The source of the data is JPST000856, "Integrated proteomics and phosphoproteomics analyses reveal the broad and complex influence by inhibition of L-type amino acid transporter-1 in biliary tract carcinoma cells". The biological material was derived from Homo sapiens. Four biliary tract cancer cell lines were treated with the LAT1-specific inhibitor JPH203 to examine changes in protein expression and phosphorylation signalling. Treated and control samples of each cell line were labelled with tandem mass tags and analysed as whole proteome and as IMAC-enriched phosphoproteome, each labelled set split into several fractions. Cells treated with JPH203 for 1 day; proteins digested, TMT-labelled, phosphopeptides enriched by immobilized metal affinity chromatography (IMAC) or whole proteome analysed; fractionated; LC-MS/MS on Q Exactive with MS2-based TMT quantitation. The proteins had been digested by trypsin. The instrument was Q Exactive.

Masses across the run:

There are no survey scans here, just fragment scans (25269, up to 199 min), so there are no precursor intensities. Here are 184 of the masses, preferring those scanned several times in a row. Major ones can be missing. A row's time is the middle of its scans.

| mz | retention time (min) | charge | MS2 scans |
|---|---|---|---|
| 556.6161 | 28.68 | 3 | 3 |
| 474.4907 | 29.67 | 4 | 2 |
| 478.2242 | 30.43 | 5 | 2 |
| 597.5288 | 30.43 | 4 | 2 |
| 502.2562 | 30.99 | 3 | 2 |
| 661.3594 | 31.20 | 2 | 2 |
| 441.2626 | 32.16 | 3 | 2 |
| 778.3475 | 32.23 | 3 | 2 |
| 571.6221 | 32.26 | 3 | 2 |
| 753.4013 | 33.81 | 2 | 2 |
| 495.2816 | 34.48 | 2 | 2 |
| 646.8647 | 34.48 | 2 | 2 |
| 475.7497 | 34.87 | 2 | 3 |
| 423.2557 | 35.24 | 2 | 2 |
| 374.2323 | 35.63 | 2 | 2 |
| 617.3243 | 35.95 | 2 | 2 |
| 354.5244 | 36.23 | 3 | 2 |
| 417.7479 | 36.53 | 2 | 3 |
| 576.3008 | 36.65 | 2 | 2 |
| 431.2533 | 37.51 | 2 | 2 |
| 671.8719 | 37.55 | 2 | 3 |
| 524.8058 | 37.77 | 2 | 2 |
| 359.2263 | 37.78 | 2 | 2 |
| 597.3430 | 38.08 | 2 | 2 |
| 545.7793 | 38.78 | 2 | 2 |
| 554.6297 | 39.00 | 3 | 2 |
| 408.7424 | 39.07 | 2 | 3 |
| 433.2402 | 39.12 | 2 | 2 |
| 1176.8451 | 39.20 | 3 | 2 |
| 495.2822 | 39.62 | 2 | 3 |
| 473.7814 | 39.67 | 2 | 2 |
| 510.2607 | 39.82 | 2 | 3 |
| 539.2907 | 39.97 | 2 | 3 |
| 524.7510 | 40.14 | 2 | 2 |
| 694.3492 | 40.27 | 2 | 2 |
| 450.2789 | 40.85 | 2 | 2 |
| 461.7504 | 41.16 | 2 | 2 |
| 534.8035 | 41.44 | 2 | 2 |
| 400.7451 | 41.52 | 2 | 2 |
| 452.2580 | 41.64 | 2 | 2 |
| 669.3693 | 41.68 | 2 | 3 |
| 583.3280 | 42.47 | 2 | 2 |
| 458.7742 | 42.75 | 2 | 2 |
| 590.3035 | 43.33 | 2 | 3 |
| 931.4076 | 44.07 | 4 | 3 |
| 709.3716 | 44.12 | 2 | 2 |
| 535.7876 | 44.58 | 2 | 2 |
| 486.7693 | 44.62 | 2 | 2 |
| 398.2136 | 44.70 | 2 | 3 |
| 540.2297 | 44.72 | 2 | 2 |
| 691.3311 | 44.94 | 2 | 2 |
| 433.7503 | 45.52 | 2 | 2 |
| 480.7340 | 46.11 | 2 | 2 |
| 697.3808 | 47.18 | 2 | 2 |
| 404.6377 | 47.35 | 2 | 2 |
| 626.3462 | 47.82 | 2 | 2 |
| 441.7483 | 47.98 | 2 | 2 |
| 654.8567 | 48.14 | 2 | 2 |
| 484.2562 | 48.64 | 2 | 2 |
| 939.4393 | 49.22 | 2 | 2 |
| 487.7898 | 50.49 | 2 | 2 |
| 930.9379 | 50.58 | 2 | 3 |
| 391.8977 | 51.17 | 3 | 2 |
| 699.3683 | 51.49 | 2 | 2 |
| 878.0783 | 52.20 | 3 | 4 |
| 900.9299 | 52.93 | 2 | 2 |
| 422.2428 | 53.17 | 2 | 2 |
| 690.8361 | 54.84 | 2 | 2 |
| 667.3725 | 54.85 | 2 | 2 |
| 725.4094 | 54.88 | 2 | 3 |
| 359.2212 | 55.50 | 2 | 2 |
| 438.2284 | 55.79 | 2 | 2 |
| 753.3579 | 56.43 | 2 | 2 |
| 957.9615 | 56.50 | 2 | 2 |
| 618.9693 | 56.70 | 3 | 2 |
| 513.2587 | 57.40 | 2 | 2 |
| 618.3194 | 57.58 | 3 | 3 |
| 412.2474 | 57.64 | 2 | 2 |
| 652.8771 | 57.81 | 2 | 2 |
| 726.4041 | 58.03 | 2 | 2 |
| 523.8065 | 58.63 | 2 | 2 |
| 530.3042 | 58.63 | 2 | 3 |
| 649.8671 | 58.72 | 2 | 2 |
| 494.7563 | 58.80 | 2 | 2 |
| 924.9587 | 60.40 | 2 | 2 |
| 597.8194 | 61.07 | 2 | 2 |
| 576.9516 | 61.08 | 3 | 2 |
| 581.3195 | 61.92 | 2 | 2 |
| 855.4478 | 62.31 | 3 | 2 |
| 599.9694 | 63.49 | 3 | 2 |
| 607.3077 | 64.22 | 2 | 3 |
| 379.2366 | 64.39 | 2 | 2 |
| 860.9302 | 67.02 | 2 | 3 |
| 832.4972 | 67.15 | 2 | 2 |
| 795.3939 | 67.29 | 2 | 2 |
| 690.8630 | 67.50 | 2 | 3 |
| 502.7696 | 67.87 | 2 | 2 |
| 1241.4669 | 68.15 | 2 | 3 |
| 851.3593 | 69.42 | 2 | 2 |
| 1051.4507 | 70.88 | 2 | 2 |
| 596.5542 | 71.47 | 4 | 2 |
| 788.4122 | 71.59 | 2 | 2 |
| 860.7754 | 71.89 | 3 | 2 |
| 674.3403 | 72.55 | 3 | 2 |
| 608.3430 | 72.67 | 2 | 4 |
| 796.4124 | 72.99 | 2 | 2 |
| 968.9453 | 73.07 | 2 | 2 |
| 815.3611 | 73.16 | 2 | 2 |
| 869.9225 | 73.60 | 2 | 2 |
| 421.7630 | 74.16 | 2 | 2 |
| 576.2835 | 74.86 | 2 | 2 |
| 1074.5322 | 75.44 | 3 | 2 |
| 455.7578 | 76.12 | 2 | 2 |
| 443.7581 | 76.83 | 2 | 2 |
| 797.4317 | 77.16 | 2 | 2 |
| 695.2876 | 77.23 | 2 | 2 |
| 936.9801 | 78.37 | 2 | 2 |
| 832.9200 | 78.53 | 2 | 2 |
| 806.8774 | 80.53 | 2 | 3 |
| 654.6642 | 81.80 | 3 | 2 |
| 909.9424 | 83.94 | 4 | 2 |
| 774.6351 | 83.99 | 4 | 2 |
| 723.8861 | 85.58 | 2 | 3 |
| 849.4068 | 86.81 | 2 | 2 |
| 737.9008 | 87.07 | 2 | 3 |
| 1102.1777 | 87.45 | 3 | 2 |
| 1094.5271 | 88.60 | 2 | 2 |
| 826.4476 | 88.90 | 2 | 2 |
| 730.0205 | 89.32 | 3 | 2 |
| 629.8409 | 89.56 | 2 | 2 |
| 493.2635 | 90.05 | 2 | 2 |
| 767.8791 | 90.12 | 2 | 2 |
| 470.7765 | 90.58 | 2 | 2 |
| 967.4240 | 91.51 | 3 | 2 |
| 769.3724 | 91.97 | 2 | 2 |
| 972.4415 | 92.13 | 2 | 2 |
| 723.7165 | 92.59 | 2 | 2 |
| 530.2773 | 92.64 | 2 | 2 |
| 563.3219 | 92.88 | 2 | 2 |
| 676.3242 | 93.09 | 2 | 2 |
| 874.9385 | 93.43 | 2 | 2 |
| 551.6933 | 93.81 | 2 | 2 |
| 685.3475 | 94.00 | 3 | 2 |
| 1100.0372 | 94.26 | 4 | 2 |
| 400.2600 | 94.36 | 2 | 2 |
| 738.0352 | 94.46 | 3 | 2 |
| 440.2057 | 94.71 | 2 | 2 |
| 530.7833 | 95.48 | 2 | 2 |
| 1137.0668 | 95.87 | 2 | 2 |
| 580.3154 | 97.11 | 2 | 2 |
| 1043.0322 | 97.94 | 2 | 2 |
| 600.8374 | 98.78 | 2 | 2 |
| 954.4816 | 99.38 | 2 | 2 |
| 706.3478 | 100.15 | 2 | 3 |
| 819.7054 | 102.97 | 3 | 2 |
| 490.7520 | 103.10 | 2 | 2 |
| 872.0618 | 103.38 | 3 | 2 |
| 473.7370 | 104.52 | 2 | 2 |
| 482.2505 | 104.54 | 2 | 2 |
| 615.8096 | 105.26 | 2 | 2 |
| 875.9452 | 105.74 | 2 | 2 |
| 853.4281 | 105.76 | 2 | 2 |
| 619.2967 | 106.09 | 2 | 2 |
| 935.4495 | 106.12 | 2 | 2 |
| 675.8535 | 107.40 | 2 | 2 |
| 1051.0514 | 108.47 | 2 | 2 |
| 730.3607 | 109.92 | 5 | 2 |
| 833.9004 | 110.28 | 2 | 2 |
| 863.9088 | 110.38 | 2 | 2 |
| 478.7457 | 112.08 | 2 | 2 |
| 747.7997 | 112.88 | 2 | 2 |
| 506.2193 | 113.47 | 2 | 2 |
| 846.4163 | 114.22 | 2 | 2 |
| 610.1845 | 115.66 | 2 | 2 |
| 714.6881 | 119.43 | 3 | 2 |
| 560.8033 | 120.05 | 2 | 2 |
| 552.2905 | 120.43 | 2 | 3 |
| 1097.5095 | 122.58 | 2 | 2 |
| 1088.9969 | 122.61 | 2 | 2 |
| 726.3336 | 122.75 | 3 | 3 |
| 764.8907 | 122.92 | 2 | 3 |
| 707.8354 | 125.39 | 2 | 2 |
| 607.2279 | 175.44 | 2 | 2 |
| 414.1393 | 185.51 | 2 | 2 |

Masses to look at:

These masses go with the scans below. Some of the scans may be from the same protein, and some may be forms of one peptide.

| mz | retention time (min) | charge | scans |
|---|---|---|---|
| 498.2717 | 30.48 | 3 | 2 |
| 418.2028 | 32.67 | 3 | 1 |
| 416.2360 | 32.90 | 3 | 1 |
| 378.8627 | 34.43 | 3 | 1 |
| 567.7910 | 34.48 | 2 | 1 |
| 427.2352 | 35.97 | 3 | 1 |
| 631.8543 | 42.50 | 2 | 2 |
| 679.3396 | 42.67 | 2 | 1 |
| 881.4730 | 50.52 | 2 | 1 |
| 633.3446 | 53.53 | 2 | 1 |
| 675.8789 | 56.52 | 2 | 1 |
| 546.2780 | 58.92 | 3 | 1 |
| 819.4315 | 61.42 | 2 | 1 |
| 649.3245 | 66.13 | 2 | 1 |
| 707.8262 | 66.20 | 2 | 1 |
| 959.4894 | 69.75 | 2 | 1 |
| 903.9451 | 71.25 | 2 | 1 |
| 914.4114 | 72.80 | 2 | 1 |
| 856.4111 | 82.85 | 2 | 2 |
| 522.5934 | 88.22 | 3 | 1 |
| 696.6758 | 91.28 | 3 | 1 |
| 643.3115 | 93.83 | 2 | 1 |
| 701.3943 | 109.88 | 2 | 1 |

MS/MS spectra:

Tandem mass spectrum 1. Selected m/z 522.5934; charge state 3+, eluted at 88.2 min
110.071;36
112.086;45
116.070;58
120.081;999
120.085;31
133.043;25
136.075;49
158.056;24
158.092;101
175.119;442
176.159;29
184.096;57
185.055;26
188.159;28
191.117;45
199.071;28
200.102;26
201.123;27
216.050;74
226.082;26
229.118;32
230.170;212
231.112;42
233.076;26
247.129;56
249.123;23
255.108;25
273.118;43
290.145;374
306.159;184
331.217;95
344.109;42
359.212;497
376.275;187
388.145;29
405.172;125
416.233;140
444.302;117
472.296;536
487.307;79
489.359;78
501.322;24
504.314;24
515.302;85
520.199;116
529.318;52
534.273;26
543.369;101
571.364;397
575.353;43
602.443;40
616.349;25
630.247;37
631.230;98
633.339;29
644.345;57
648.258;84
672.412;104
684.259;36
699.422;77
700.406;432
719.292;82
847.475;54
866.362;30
Leading candidate: [+229.1629]-ELVEFAQDDDR
Confidence in the match: very strong, 99%
Fragment annotation: [(120.081, "immonium F"), (472.296, "b2"), (359.212, "b1"), (175.119, "y1"), (700.406, "b4"), (571.364, "b3"), (290.145, "y2"), (230.170, "cleaved tag"), (405.172, "y3"), (444.302, "a2"), (520.199, "y4"), (672.412, "a4"), (543.369, "a3"), (158.092, "y1-NH3"), (631.230, "y5-NH3"), (331.217, "a1"), (648.258, "y5"), (719.292, "y6"), (847.475, "b5"), (112.086, "immonium R-NH3"), (273.118, "y2-NH3"), (630.247, "y5-H2O"), (229.118, "VE internal"), (866.362, "y7"), (388.145, "y3-NH3"), (201.123, "VE-CO internal"), (200.102, "AQ internal")]

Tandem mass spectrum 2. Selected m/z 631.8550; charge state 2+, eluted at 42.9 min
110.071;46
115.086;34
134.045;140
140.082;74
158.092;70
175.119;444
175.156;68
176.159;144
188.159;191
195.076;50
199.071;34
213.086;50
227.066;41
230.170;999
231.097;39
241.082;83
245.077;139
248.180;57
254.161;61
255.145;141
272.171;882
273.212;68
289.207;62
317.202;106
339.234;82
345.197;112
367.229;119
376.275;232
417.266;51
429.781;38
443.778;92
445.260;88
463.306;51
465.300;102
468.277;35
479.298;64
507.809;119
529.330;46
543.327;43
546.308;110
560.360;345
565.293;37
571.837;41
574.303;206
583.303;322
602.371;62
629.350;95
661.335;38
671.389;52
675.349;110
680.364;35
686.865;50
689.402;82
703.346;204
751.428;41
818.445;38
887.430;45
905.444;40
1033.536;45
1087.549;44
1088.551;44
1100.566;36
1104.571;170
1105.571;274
Leading candidate: [+229.1629]-SQEEPSK[+229.1629]
Confidence in the match: very strong, 99%
Fragment annotation: [(230.170, "cleaved tag"), (560.360, "y3"), (376.275, "y1"), (574.303, "b3"), (703.346, "b4"), (675.349, "a4"), (546.308, "a3"), (317.202, "b1"), (445.260, "b2"), (689.402, "y4"), (289.207, "a1"), (671.389, "y4-H2O"), (463.306, "y2"), (417.266, "a2"), (887.430, "b6"), (818.445, "y5")]

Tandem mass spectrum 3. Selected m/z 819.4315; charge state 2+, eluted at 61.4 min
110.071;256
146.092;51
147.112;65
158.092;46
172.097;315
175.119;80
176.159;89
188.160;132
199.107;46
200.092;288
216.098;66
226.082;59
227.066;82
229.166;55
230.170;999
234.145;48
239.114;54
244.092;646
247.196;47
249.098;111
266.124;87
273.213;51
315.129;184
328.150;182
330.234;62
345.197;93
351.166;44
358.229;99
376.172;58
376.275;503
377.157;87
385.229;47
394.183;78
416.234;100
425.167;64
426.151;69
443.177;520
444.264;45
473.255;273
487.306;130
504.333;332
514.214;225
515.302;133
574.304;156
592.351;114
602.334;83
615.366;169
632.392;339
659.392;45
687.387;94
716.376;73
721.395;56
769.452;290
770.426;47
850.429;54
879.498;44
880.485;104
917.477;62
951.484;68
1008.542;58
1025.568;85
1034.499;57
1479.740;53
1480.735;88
Leading candidate: [+229.1629]-QDTITEESEK[+229.1629]
Confidence in the match: very strong, 99%
Fragment annotation: [(230.170, "cleaved tag"), (376.275, "y1"), (473.255, "b2"), (574.304, "b3"), (487.306, "y2-H2O"), (592.351, "y3"), (358.229, "b1"), (687.387, "b4"), (951.484, "y6"), (330.234, "a1"), (917.477, "b6"), (721.395, "y4"), (850.429, "y5"), (770.426, "b5-H2O"), (659.392, "a4")]

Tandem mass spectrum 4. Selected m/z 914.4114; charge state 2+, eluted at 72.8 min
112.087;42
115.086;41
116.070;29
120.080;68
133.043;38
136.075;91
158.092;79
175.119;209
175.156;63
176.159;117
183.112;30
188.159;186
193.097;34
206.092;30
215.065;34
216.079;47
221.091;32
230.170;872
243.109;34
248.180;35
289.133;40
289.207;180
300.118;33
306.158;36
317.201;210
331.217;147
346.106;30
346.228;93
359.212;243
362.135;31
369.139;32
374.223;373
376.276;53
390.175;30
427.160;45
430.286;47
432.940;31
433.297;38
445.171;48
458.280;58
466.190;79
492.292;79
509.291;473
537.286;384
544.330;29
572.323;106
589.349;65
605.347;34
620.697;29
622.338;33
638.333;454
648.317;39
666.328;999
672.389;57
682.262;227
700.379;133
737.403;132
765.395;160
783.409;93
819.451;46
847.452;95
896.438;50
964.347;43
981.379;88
Leading candidate: [+229.1629]-EVNQFPSDSEC[+57.0215]MR
Confidence in the match: very strong, 99%
Fragment annotation: [(230.170, "cleaved tag"), (359.212, "b1"), (682.262, "y5"), (175.119, "y1"), (331.217, "a1"), (700.379, "b4"), (572.323, "b3"), (847.452, "b5"), (981.379, "y8"), (466.190, "y3"), (158.092, "y1-NH3"), (120.080, "immonium F"), (458.280, "b2"), (672.389, "a4"), (430.286, "a2"), (819.451, "a5"), (964.347, "y8-NH3"), (112.087, "immonium R-NH3"), (289.133, "y2-NH3"), (133.043, "immonium C(cam)"), (306.158, "y2"), (300.118, "PSD internal"), (390.175, "NQF internal"), (544.330, "a3")]

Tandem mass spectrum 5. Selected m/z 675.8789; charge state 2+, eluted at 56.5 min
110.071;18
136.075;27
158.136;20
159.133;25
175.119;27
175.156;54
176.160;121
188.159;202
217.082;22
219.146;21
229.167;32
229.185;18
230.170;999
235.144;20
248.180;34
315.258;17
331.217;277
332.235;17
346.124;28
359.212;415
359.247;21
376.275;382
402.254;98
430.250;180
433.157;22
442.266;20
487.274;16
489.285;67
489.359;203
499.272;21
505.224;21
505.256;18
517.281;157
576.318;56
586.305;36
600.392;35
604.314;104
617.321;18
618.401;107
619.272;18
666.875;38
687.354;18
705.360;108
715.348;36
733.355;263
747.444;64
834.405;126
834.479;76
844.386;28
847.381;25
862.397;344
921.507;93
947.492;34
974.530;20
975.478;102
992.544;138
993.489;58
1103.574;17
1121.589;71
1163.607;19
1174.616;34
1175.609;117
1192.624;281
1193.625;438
Leading candidate: [+229.1629]-EASSEELK[+229.1629]
Confidence in the match: very strong, 99%
Fragment annotation: [(230.170, "cleaved tag"), (359.212, "b1"), (376.275, "y1"), (862.397, "b6"), (331.217, "a1"), (733.355, "b5"), (489.359, "y2"), (430.250, "b2"), (517.281, "b3"), (992.544, "y7"), (834.405, "a6"), (705.360, "a5"), (618.401, "y3"), (604.314, "b4"), (975.478, "b7"), (402.254, "a2"), (921.507, "y6"), (834.479, "y5"), (489.285, "a3"), (747.444, "y4"), (576.318, "a4"), (666.875, "parent-H2O^2"), (586.305, "b4-H2O"), (715.348, "b5-H2O"), (600.392, "y3-H2O"), (947.492, "a7"), (346.124, "SEE internal"), (844.386, "b6-H2O"), (433.157, "SSEE internal"), (217.082, "SE internal"), (499.272, "b3-H2O"), (359.247, "y1-NH3"), (974.530, "y7-H2O")]

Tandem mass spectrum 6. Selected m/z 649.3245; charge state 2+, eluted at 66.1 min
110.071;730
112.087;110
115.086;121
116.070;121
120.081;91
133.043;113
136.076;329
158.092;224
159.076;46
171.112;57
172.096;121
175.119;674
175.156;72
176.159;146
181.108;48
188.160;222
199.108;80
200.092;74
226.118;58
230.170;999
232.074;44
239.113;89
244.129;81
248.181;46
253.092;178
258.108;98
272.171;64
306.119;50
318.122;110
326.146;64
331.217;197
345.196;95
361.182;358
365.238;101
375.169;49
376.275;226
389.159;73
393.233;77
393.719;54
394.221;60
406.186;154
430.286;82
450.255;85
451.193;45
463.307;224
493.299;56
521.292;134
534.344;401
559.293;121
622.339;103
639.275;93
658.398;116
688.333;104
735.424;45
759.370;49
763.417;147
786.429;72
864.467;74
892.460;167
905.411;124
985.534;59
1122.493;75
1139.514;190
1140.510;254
Leading candidate: [+229.1629]-YGAELEAC[+57.0215]R
Confidence in the match: very strong, 99%
Fragment annotation: [(230.170, "cleaved tag"), (175.119, "y1"), (136.076, "immonium Y"), (158.092, "y1-NH3"), (892.460, "b6"), (406.186, "y3"), (763.417, "b5"), (521.292, "b3"), (905.411, "y8"), (133.043, "immonium C(cam)"), (112.087, "immonium R-NH3"), (318.122, "y2-NH3"), (365.238, "a1"), (258.108, "GAE internal"), (450.255, "b2"), (393.233, "b1"), (864.467, "a6"), (389.159, "y3-NH3"), (493.299, "a3"), (735.424, "a5")]

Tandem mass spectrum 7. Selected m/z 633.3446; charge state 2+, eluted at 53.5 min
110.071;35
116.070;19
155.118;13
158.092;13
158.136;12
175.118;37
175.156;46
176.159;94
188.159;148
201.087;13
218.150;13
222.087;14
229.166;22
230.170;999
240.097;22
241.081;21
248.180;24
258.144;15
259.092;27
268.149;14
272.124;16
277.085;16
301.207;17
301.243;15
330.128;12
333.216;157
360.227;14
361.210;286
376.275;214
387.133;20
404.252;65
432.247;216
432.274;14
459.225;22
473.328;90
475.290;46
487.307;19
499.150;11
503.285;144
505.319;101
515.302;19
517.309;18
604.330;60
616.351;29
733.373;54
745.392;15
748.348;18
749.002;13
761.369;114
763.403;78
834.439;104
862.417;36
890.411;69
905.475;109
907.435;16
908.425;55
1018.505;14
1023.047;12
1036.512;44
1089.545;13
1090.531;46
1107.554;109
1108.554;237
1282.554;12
Leading candidate: [+229.1629]-MAAEEEK[+229.1629]
Confidence in the match: very strong, 98%
Fragment annotation: [(230.170, "cleaved tag"), (361.210, "b1"), (432.247, "b2"), (376.275, "y1"), (333.216, "a1"), (503.285, "b3"), (761.369, "b5"), (905.475, "y6"), (834.439, "y5"), (505.319, "y2"), (763.403, "y4"), (890.411, "b6"), (404.252, "a2"), (733.373, "a5"), (475.290, "a3"), (862.417, "a6"), (616.351, "y3-H2O"), (259.092, "EE internal"), (241.081, "EE-H2O internal"), (487.307, "y2-H2O"), (272.124, "AAE internal"), (745.392, "y4-H2O"), (201.087, "AE internal"), (330.128, "AEE internal")]

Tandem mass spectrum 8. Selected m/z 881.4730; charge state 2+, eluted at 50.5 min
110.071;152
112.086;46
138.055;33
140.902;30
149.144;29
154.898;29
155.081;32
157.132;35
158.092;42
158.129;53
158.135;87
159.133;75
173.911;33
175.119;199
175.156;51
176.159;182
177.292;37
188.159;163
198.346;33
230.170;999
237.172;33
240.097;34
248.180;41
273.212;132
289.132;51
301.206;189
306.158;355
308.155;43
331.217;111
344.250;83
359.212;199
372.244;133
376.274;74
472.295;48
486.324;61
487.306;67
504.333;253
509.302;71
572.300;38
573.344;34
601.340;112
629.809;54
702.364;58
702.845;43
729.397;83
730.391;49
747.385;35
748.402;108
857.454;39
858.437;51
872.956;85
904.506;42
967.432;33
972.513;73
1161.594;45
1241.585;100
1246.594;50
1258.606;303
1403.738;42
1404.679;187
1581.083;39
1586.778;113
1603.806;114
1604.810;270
Leading candidate: [+229.1629]-ELEQEREDQK[+229.1629]
Confidence in the match: very strong, 99%
Fragment annotation: [(230.170, "cleaved tag"), (1258.606, "b8"), (504.333, "y2"), (359.212, "b1"), (601.340, "b3"), (331.217, "a1"), (748.402, "y4"), (1241.585, "b8-NH3"), (872.956, "parent-NH3^2"), (729.397, "b4"), (376.274, "y1"), (487.306, "y2-NH3"), (486.324, "y2-H2O"), (702.364, "y9^2"), (629.809, "b8^2"), (858.437, "b5"), (730.391, "y4-H2O"), (472.295, "b2"), (112.086, "immonium R-NH3"), (1161.594, "y7"), (904.506, "y5"), (1403.738, "y9"), (572.300, "b7^2"), (573.344, "a3")]

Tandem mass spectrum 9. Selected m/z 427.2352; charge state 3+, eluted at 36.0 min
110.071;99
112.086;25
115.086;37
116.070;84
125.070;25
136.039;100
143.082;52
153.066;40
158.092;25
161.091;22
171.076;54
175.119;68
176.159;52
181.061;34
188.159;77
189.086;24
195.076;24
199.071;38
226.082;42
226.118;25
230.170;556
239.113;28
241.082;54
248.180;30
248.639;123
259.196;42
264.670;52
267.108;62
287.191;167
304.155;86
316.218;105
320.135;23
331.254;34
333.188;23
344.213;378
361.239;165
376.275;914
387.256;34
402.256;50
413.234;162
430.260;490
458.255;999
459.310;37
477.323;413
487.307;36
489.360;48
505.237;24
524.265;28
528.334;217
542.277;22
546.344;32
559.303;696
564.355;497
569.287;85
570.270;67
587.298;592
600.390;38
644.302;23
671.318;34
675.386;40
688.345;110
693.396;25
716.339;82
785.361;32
Leading candidate: [+229.1629]-GGNEESTK[+229.1629]
Confidence in the match: very strong, 99%
Fragment annotation: [(458.255, "b3"), (376.275, "y1"), (559.303, "a4"), (587.298, "b4"), (230.170, "cleaved tag"), (564.355, "y3"), (430.260, "a3"), (477.323, "y2"), (344.213, "b2"), (287.191, "b1"), (688.345, "a5"), (316.218, "a2"), (569.287, "b4-H2O"), (716.339, "b5"), (570.270, "b4-NH3"), (171.076, "ST-H2O internal"), (259.196, "a1"), (675.386, "y4-H2O"), (459.310, "y2-H2O"), (785.361, "b6-H2O"), (546.344, "y3-H2O"), (693.396, "y4"), (189.086, "ST internal"), (161.091, "ST-CO internal")]

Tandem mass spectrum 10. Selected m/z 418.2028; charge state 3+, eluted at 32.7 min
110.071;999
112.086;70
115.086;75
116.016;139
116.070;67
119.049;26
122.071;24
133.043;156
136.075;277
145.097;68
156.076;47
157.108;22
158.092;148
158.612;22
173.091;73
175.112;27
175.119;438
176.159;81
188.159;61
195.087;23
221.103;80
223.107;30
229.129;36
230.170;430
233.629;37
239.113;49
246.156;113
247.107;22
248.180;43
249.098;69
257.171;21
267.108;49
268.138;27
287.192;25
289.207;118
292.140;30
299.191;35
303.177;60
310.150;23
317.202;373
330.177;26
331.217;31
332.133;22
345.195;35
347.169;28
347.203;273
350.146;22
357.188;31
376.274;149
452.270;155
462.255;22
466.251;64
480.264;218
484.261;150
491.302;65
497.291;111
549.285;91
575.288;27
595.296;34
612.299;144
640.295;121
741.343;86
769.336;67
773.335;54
Leading candidate: [+229.1629]-SYC[+57.0215]EHTAR
Confidence in the match: very strong, 99%
Fragment annotation: [(110.071, "immonium H"), (175.119, "y1"), (230.170, "cleaved tag"), (317.202, "b1"), (136.075, "immonium Y"), (347.203, "y3"), (480.264, "b2"), (133.043, "immonium C(cam)"), (452.270, "a2"), (484.261, "y4"), (158.092, "y1-NH3"), (612.299, "a3"), (640.295, "b3"), (289.207, "a1"), (246.156, "y2"), (741.343, "a4"), (221.103, "HT-H2O internal"), (173.091, "TA internal"), (112.086, "immonium R-NH3"), (249.098, "EH-H2O internal"), (145.097, "TA-CO internal"), (769.336, "b4"), (466.251, "y4-H2O"), (773.335, "y6"), (239.113, "HT internal"), (267.108, "EH internal"), (233.629, "y4-H2O^2"), (229.129, "y2-NH3"), (595.296, "y5-H2O"), (292.140, "HTA-H2O internal"), (330.177, "y3-NH3"), (310.150, "HTA internal"), (157.108, "y1-H2O"), (462.255, "b2-H2O")]

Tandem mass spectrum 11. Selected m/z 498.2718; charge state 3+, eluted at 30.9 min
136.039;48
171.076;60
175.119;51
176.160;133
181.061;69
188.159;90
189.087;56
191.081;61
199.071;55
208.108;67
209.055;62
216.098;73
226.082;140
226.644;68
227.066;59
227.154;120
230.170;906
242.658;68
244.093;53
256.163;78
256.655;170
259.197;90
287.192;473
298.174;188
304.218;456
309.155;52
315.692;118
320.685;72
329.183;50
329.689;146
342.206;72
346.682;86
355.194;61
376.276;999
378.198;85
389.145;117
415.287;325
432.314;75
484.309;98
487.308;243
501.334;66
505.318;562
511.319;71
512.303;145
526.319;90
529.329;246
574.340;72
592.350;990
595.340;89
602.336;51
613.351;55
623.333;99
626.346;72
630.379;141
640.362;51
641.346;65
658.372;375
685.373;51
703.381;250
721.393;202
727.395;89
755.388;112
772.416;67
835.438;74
Leading candidate: GK[+229.1629]NENESEK[+229.1629]
Confidence in the match: very strong, 99%
Fragment annotation: [(376.276, "y1"), (592.350, "y3"), (230.170, "cleaved tag"), (505.318, "y2"), (658.372, "b4"), (415.287, "b2"), (703.381, "y4-H2O"), (529.329, "b3"), (487.308, "y2-H2O"), (721.393, "y4"), (256.655, "b3-NH3^2"), (329.689, "b4^2"), (512.303, "b3-NH3"), (630.379, "a4"), (226.082, "NE-H2O internal"), (755.388, "b5-NH3"), (378.198, "b5-NH3^2"), (256.163, "b3-H2O^2"), (835.438, "y5"), (216.098, "NE-CO internal"), (320.685, "b4-H2O^2"), (574.340, "y3-H2O"), (511.319, "b3-H2O"), (772.416, "b5"), (501.334, "a3"), (641.346, "b4-NH3"), (244.093, "NE internal"), (640.362, "b4-H2O")]

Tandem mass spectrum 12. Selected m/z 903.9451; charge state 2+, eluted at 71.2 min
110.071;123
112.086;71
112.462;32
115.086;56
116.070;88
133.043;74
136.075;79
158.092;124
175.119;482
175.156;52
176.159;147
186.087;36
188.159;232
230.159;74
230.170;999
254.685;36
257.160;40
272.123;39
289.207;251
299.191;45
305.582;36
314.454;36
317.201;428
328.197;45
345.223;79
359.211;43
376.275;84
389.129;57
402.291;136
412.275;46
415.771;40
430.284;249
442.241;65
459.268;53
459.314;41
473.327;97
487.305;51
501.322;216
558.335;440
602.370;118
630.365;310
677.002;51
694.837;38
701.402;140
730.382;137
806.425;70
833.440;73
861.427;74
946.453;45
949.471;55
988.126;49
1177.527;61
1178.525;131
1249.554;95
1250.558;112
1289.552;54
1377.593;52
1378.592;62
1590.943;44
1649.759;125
Leading candidate: [+229.1629]-SLAEAC[+57.0215]SEGDVNAVR
Confidence in the match: very strong, 99%
Fragment annotation: [(230.170, "cleaved tag"), (175.119, "y1"), (558.335, "y5"), (317.201, "b1"), (630.365, "b4"), (289.207, "a1"), (430.284, "b2"), (501.322, "b3"), (701.402, "b5"), (730.382, "y7"), (402.291, "a2"), (158.092, "y1-NH3"), (602.370, "a4"), (1250.558, "b10 13C"), (473.327, "a3"), (1249.554, "b10"), (345.223, "y3"), (861.427, "b6"), (133.043, "immonium C(cam)"), (833.440, "a6"), (112.086, "immonium R-NH3"), (442.241, "y4-NH3"), (1378.592, "y13 13C"), (1177.527, "y11"), (389.129, "SEGD internal"), (459.268, "y4"), (1377.593, "y13"), (412.275, "b2-H2O"), (328.197, "y3-NH3"), (946.453, "y9"), (257.160, "y2-NH3"), (272.123, "AEA internal"), (186.087, "NA internal")]

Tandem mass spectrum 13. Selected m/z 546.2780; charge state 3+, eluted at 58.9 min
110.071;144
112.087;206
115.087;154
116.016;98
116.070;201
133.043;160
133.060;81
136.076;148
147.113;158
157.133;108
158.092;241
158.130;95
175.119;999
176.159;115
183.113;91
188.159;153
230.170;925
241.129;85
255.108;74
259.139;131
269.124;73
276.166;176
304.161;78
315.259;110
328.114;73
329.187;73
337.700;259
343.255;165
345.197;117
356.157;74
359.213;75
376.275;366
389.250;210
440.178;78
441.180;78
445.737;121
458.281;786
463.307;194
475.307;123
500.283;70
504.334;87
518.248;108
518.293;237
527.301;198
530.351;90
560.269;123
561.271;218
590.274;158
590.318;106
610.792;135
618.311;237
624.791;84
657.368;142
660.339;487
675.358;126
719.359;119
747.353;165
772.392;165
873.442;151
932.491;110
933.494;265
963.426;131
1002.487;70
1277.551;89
Leading candidate: [+229.1629]-LDC[+57.0215]ETDREITR
Confidence in the match: very strong, 99%
Fragment annotation: [(175.119, "y1"), (230.170, "cleaved tag"), (458.281, "b2"), (337.700, "y5^2"), (158.092, "y1-NH3"), (518.293, "y4"), (618.311, "b3"), (389.250, "y3"), (112.087, "immonium R-NH3"), (276.166, "y2"), (747.353, "b4"), (343.255, "b1"), (772.392, "y6-NH3"), (133.043, "immonium C(cam)"), (590.274, "y9^2"), (873.442, "y7-NH3"), (657.368, "y5-NH3"), (259.139, "y2-NH3"), (963.426, "b6"), (560.269, "b7^2"), (445.737, "y7^2"), (719.359, "a4"), (315.259, "a1"), (590.318, "a3"), (1277.551, "y10-NH3"), (624.791, "b8^2"), (329.187, "y5-NH3^2"), (500.283, "y4-H2O"), (1002.487, "y8-NH3")]

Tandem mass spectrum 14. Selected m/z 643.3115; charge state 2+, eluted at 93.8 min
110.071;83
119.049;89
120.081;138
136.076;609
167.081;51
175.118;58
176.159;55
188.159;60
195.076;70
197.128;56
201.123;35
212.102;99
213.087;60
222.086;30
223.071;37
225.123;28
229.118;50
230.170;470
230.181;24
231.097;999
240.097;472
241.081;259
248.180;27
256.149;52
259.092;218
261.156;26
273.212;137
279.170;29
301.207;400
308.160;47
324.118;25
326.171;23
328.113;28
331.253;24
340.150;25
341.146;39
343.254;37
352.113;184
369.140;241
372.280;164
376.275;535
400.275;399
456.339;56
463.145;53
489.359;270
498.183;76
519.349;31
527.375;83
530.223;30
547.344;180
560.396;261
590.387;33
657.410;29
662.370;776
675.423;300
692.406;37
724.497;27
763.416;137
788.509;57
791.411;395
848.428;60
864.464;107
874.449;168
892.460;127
Leading candidate: [+229.1629]-AVFDETYPD
Confidence in the match: very strong, 99%
Fragment annotation: [(231.097, "y2"), (662.370, "b4"), (136.076, "immonium Y"), (230.170, "cleaved tag"), (301.207, "b1"), (400.275, "b2"), (791.411, "b5"), (547.344, "b3"), (874.449, "b6-H2O"), (372.280, "a2"), (120.081, "immonium F"), (273.212, "a1"), (763.416, "a5"), (892.460, "b6"), (864.464, "a6"), (213.087, "y2-H2O"), (519.349, "a3")]

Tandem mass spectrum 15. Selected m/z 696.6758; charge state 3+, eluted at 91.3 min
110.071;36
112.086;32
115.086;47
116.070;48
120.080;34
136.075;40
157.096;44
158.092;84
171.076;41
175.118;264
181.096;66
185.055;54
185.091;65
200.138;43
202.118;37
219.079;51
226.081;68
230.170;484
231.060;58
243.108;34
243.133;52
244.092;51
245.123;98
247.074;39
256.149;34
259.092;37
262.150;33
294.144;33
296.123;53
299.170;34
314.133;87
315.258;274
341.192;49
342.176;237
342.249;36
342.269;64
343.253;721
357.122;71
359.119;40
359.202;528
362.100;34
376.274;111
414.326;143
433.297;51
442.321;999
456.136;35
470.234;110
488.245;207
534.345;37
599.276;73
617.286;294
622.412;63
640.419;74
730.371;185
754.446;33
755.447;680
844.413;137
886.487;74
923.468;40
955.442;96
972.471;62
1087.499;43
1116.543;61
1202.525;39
Leading candidate: [+229.1629]-IVPTDMN[+0.9840]DQNLEEPSR
Confidence in the match: very strong, 99%
Fragment annotation: [(442.321, "b2"), (343.253, "b1"), (755.447, "b5"), (359.202, "y3"), (230.170, "cleaved tag"), (617.286, "y5"), (315.258, "a1"), (175.118, "y1"), (342.176, "y3-NH3"), (488.245, "y4"), (730.371, "y6"), (414.326, "a2"), (844.413, "y7"), (470.234, "y4-H2O"), (245.123, "y2-NH3"), (955.442, "y8-NH3"), (314.133, "PTD internal"), (158.092, "y1-NH3"), (640.419, "b4"), (886.487, "b6"), (599.276, "y5-H2O"), (185.091, "PS internal"), (622.412, "b4-H2O"), (972.471, "y8"), (1116.543, "b8"), (231.060, "N[+0.9840]D internal"), (296.123, "PTD-H2O internal"), (243.133, "LE internal"), (219.079, "DM-CO internal"), (244.092, "DQ internal"), (341.192, "y3-H2O"), (157.096, "PS-CO internal"), (1087.499, "y9"), (359.119, "N[+0.9840]DQ internal"), (247.074, "DM internal"), (1202.525, "y10"), (259.092, "EE internal"), (362.100, "DMN[+0.9840] internal"), (243.108, "QN internal"), (262.150, "y2"), (112.086, "immonium R-NH3")]

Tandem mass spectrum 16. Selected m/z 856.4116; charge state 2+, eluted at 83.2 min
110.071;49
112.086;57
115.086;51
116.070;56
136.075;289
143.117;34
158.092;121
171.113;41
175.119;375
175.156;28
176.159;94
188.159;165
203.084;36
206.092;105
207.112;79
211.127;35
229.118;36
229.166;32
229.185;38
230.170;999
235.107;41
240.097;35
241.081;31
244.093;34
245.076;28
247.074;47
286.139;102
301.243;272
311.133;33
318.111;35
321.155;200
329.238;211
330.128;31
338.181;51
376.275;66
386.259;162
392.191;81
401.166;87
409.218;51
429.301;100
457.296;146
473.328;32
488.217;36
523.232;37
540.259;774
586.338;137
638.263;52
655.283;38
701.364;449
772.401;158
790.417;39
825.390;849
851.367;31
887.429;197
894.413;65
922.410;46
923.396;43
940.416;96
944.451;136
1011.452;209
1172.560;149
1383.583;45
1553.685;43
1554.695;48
Leading candidate: [+229.1629]-VGAEDADGIDMAYR
Confidence in the match: very strong, 99%
Fragment annotation: [(230.170, "cleaved tag"), (825.390, "y7"), (540.259, "y4"), (701.364, "b5"), (175.119, "y1"), (136.075, "immonium Y"), (301.243, "a1"), (329.238, "b1"), (1011.452, "y9"), (321.155, "y2-NH3"), (887.429, "b7"), (386.259, "b2"), (772.401, "b6"), (1172.560, "b10"), (457.296, "b3"), (586.338, "b4"), (944.451, "b8"), (158.092, "y1-NH3"), (286.139, "DGI internal"), (429.301, "a3"), (940.416, "y8"), (401.166, "DGID internal"), (392.191, "y3-NH3"), (207.112, "AY-CO internal"), (112.086, "immonium R-NH3"), (638.263, "y5-NH3"), (409.218, "y3"), (338.181, "y2"), (247.074, "DM internal"), (922.410, "y8-H2O"), (1383.583, "y13"), (923.396, "y8-NH3"), (171.113, "GI internal"), (235.107, "AY internal"), (655.283, "y5"), (523.232, "y4-NH3"), (203.084, "MA internal"), (229.118, "ID internal"), (318.111, "DMA internal"), (244.093, "ADG internal"), (143.117, "GI-CO internal"), (245.076, "ED internal")]

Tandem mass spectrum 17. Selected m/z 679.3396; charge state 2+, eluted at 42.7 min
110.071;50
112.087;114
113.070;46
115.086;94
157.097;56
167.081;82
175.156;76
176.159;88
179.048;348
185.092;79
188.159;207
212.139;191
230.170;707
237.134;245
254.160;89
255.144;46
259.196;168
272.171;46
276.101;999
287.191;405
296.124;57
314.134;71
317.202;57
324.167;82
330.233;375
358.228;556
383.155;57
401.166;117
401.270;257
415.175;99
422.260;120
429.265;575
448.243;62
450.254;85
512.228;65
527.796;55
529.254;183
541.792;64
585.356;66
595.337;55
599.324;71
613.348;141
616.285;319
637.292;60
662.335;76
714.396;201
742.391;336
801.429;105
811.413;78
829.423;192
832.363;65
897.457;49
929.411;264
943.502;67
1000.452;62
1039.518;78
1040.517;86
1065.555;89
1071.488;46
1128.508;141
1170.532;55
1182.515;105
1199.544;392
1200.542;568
Leading candidate: [+229.1629]-GAAPSESPRPC[+57.0215]
Confidence in the match: very strong, 99%
Fragment annotation: [(276.101, "y2"), (230.170, "cleaved tag"), (429.265, "b3"), (358.228, "b2"), (287.191, "b1"), (330.233, "a2"), (179.048, "y1"), (742.391, "b6"), (616.285, "y5"), (929.411, "y8"), (401.270, "a3"), (714.396, "a6"), (829.423, "b7"), (529.254, "y4"), (259.196, "a1"), (613.348, "b5"), (401.166, "PSES internal"), (112.087, "immonium R-NH3"), (801.429, "a7"), (415.175, "y3-NH3"), (1065.555, "b9-NH3"), (254.160, "PR internal"), (167.081, "PS-H2O internal"), (185.092, "PS internal"), (811.413, "b7-H2O"), (314.134, "PSE internal"), (585.356, "a5"), (832.363, "y7"), (512.228, "y4-NH3"), (541.792, "b9^2"), (1000.452, "y9"), (296.124, "PSE-H2O internal"), (157.097, "PS-CO internal"), (595.337, "b5-H2O"), (1071.488, "y10")]

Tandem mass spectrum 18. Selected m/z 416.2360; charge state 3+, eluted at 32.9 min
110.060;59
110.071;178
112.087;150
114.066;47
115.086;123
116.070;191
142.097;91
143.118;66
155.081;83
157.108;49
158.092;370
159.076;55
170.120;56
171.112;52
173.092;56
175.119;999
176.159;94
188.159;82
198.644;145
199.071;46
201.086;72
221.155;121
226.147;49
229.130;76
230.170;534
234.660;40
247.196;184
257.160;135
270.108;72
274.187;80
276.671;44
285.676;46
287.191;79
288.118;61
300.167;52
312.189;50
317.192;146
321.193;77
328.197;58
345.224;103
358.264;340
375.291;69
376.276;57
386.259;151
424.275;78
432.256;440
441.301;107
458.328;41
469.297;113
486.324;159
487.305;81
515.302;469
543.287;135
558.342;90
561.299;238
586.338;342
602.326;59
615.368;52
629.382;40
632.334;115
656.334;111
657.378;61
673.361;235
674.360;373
Leading candidate: [+229.1629]-KQEAESAVR
Confidence in the match: weak, 50%
Also possible: K[+229.1629]QEAESAVR - weak, 45%
Fragment annotation (top candidate): [(175.119, "y1"), (230.170, "cleaved tag"), (432.256, "y4"), (158.092, "y1-NH3"), (358.264, "b1"), (561.299, "y5"), (486.324, "b2"), (112.087, "immonium R-NH3"), (257.160, "y2-NH3"), (543.287, "y5-H2O"), (632.334, "y6"), (469.297, "b2-NH3"), (345.224, "y3"), (274.187, "y2"), (270.108, "AES-H2O internal"), (288.118, "AES internal"), (328.197, "y3-NH3"), (615.368, "b3"), (157.108, "y1-H2O"), (458.328, "a2"), (234.660, "b2-H2O^2")]

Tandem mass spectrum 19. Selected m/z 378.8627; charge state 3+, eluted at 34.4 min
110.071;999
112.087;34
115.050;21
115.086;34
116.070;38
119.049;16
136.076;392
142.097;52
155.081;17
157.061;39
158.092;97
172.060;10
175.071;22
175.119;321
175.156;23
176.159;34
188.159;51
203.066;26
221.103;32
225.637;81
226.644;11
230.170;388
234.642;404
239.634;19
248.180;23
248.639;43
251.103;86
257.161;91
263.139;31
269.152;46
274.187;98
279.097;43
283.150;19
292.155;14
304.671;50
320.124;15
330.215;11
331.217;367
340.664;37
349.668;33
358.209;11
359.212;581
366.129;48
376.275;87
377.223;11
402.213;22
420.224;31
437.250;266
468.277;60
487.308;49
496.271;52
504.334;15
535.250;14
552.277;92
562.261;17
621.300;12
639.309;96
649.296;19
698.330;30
Leading candidate: [+229.1629]-EHSDYVR
Confidence in the match: very strong, 99%
Fragment annotation: [(110.071, "immonium H"), (359.212, "b1"), (136.076, "immonium Y"), (230.170, "cleaved tag"), (331.217, "a1"), (175.119, "y1"), (437.250, "y3"), (274.187, "y2"), (158.092, "y1-NH3"), (639.309, "y5"), (552.277, "y4"), (257.161, "y2-NH3"), (251.103, "DY-CO internal"), (468.277, "a2"), (496.271, "b2"), (366.129, "SDY internal"), (248.639, "b2^2"), (279.097, "DY internal"), (340.664, "b4-H2O^2"), (112.087, "immonium R-NH3"), (349.668, "b4^2"), (263.139, "YV internal"), (420.224, "y3-NH3"), (698.330, "b4"), (203.066, "SD internal"), (175.071, "SD-CO internal"), (239.634, "b2-H2O^2"), (283.150, "b3-H2O^2"), (535.250, "y4-NH3"), (292.155, "b3^2"), (621.300, "y5-H2O")]

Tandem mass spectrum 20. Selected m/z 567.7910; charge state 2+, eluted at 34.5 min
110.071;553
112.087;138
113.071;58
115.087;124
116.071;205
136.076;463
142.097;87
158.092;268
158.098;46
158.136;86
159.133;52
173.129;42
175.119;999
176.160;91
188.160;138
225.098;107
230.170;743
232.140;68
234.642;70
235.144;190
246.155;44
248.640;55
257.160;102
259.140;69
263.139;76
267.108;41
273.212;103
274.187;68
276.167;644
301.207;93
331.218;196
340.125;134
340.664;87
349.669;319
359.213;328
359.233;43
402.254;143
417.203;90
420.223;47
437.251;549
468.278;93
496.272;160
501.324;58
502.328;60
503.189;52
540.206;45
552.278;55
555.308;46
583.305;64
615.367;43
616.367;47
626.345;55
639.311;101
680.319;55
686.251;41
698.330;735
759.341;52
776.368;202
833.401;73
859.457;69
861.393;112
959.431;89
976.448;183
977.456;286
The same neutral mass as scan 19, at another charge and at about the same time. The peaks in common include that scan's b2, b4, b4^2, y1, y2, y3, y4 and y5.
Leading candidate: [+229.1629]-EHSDYVR
Confidence in the match: very strong, 99%
Fragment annotation: [(175.119, "y1"), (230.170, "cleaved tag"), (698.330, "b4"), (110.071, "immonium H"), (437.251, "y3"), (136.076, "immonium Y"), (359.213, "b1"), (349.669, "b4^2"), (158.092, "y1-NH3"), (776.368, "y6"), (331.218, "a1"), (235.144, "YV-CO internal"), (496.272, "b2"), (112.087, "immonium R-NH3"), (340.125, "HSD internal"), (861.393, "b5"), (225.098, "HS internal"), (257.160, "y2-NH3"), (639.311, "y5"), (468.278, "a2"), (340.664, "b4-H2O^2"), (263.139, "YV internal"), (833.401, "a5"), (274.187, "y2"), (583.305, "b3"), (680.319, "b4-H2O"), (552.278, "y4"), (759.341, "y6-NH3"), (503.189, "HSDY internal"), (420.223, "y3-NH3"), (555.308, "a3")]

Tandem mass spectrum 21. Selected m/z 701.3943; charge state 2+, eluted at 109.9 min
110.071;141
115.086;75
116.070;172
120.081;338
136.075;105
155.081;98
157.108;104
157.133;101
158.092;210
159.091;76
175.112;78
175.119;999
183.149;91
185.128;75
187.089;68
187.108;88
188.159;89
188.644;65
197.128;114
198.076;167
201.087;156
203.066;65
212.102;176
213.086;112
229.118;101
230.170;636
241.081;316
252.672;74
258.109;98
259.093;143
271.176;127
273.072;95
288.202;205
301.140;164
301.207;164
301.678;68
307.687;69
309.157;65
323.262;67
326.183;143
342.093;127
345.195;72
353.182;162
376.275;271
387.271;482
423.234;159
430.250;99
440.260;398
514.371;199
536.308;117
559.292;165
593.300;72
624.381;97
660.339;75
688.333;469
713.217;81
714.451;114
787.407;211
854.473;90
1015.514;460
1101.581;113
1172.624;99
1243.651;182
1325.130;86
Leading candidate: [+229.1629]-AEEEVLDVLR
Confidence in the match: very strong, 99%
Fragment annotation: [(175.119, "y1"), (230.170, "cleaved tag"), (387.271, "y3"), (688.333, "b4"), (1015.514, "b7"), (787.407, "b5"), (158.092, "y1-NH3"), (288.202, "y2"), (559.292, "b3"), (301.207, "b1"), (271.176, "y2-NH3"), (714.451, "y6"), (1101.581, "y9"), (157.108, "y1-H2O"), (430.250, "b2"), (660.339, "a4")]

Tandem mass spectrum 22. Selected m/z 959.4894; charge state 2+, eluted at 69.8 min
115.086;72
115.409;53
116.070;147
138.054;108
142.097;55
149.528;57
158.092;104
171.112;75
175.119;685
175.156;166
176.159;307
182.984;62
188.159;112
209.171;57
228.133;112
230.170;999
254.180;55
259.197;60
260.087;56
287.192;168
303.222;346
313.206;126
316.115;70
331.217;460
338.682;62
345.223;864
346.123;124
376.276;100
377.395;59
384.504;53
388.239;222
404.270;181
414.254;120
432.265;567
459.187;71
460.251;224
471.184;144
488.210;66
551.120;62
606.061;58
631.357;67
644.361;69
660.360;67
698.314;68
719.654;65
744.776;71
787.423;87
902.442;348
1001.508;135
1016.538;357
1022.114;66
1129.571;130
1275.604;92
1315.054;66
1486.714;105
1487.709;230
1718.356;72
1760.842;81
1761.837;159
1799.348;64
Leading candidate: [+229.1629]-TTPNSGDVQVTEDAVR
Confidence in the match: very strong, 99%
Fragment annotation: [(230.170, "cleaved tag"), (345.223, "y3"), (175.119, "y1"), (432.265, "b2"), (331.217, "b1"), (1016.538, "y9"), (902.442, "b7"), (303.222, "a1"), (460.251, "y4"), (404.270, "a2"), (471.184, "PNSGD internal"), (1001.508, "b8"), (1129.571, "b9"), (346.123, "TED internal"), (414.254, "b2-H2O"), (228.133, "VQ internal"), (1486.714, "y14"), (158.092, "y1-NH3"), (1275.604, "y12"), (787.423, "b6"), (171.112, "AV internal"), (316.115, "EDA internal"), (260.087, "SGD internal")]

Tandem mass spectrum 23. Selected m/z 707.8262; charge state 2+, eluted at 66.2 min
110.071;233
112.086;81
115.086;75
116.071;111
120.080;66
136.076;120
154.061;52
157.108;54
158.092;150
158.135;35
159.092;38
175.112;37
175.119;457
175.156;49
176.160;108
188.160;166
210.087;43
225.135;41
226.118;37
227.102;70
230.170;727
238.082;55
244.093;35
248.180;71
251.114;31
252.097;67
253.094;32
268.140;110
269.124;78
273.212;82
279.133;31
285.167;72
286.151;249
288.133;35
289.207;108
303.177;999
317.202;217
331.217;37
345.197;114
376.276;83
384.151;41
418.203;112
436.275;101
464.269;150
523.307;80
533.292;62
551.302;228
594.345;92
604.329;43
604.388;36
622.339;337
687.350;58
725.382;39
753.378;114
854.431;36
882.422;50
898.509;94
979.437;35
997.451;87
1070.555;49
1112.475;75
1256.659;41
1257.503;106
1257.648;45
Leading candidate: [+229.1629]-SFSAMEDDQR
Confidence in the match: very strong, 99%
Fragment annotation: [(303.177, "y2"), (230.170, "cleaved tag"), (175.119, "y1"), (622.339, "b4"), (286.151, "y2-NH3"), (551.302, "b3"), (317.202, "b1"), (158.092, "y1-NH3"), (464.269, "b2"), (753.378, "b5"), (418.203, "y3"), (289.207, "a1"), (436.275, "a2"), (594.345, "a4"), (997.451, "b7"), (112.086, "immonium R-NH3"), (523.307, "a3"), (1112.475, "b8"), (285.167, "y2-H2O"), (120.080, "immonium F"), (533.292, "b3-H2O"), (157.108, "y1-H2O"), (882.422, "b6"), (604.329, "b4-H2O"), (725.382, "a5"), (854.431, "a6"), (979.437, "b7-H2O"), (244.093, "DQ internal")]

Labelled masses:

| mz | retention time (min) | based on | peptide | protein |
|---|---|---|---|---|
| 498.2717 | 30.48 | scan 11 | GK[+229.1629]NENESEK[+229.1629] | EIF1AY (or a close relative) |
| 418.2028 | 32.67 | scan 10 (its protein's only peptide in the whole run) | [+229.1629]-SYC[+57.0215]EHTAR | TAF8 (rests on one peptide) |
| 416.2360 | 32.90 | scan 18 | [+229.1629]-KQEAESAVR (site uncertain) | DNAJC11 |
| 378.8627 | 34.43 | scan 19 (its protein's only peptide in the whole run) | [+229.1629]-EHSDYVR | UTP15 (rests on one peptide) |
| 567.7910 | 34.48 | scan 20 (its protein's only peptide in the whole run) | [+229.1629]-EHSDYVR | UTP15 (rests on one peptide) |
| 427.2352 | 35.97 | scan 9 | [+229.1629]-GGNEESTK[+229.1629] | SOD1 |
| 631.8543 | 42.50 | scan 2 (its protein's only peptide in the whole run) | [+229.1629]-SQEEPSK[+229.1629] | INTS10 (rests on one peptide) |
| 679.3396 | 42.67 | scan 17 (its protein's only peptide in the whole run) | [+229.1629]-GAAPSESPRPC[+57.0215] | BCL2L12 (rests on one peptide) |
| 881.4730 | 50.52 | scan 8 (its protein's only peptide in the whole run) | [+229.1629]-ELEQEREDQK[+229.1629] | SMNDC1 (rests on one peptide) |
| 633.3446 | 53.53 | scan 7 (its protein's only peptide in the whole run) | [+229.1629]-MAAEEEK[+229.1629] | ADSL (rests on one peptide) |
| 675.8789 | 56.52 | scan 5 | [+229.1629]-EASSEELK[+229.1629] | DNAJC11 |
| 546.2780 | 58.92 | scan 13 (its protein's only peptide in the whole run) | [+229.1629]-LDC[+57.0215]ETDREITR | RAB12 (rests on one peptide) |
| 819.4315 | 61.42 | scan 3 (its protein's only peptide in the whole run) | [+229.1629]-QDTITEESEK[+229.1629] | PCF11 (rests on one peptide) |
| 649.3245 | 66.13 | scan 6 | [+229.1629]-YGAELEAC[+57.0215]R | ABCB8 |
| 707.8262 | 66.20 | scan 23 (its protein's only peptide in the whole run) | [+229.1629]-SFSAMEDDQR | FAM111B (rests on one peptide) |
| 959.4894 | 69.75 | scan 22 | [+229.1629]-TTPNSGDVQVTEDAVR | GTF2F1 |
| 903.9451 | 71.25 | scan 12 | [+229.1629]-SLAEAC[+57.0215]SEGDVNAVR | ANKRD17 |
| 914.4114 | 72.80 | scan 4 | [+229.1629]-EVNQFPSDSEC[+57.0215]MR | ANKRD17 |
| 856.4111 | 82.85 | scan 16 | [+229.1629]-VGAEDADGIDMAYR | AARS1 |
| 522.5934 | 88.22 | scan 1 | [+229.1629]-ELVEFAQDDDR | CLINT1 |
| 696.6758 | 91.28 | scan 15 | [+229.1629]-IVPTDMN[+0.9840]DQNLEEPSR | ALG9 |
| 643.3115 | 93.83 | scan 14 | [+229.1629]-AVFDETYPD | AARS1 |
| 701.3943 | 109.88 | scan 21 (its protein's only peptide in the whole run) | [+229.1629]-AEEEVLDVLR | KCTD18 (rests on one peptide) |

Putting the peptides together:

- Scans 4 and 12: 2 peptides of Ankyrin repeat domain-containing protein 17 (ANKRD17, O75179). These scans cover residues 237-251 and 1408-1420 of its 2603 residues.
- Scans 5 and 18: 2 peptides of DnaJ homolog subfamily C member 11 (DNAJC11, Q9NVH1). These scans cover residues 24-31 and 435-443 of its 559 residues.
- Scans 14 and 16: 2 peptides of Alanine--tRNA ligase, cytoplasmic (AARS1, P49588). These scans cover residues 283-296 and 684-692 of its 968 residues.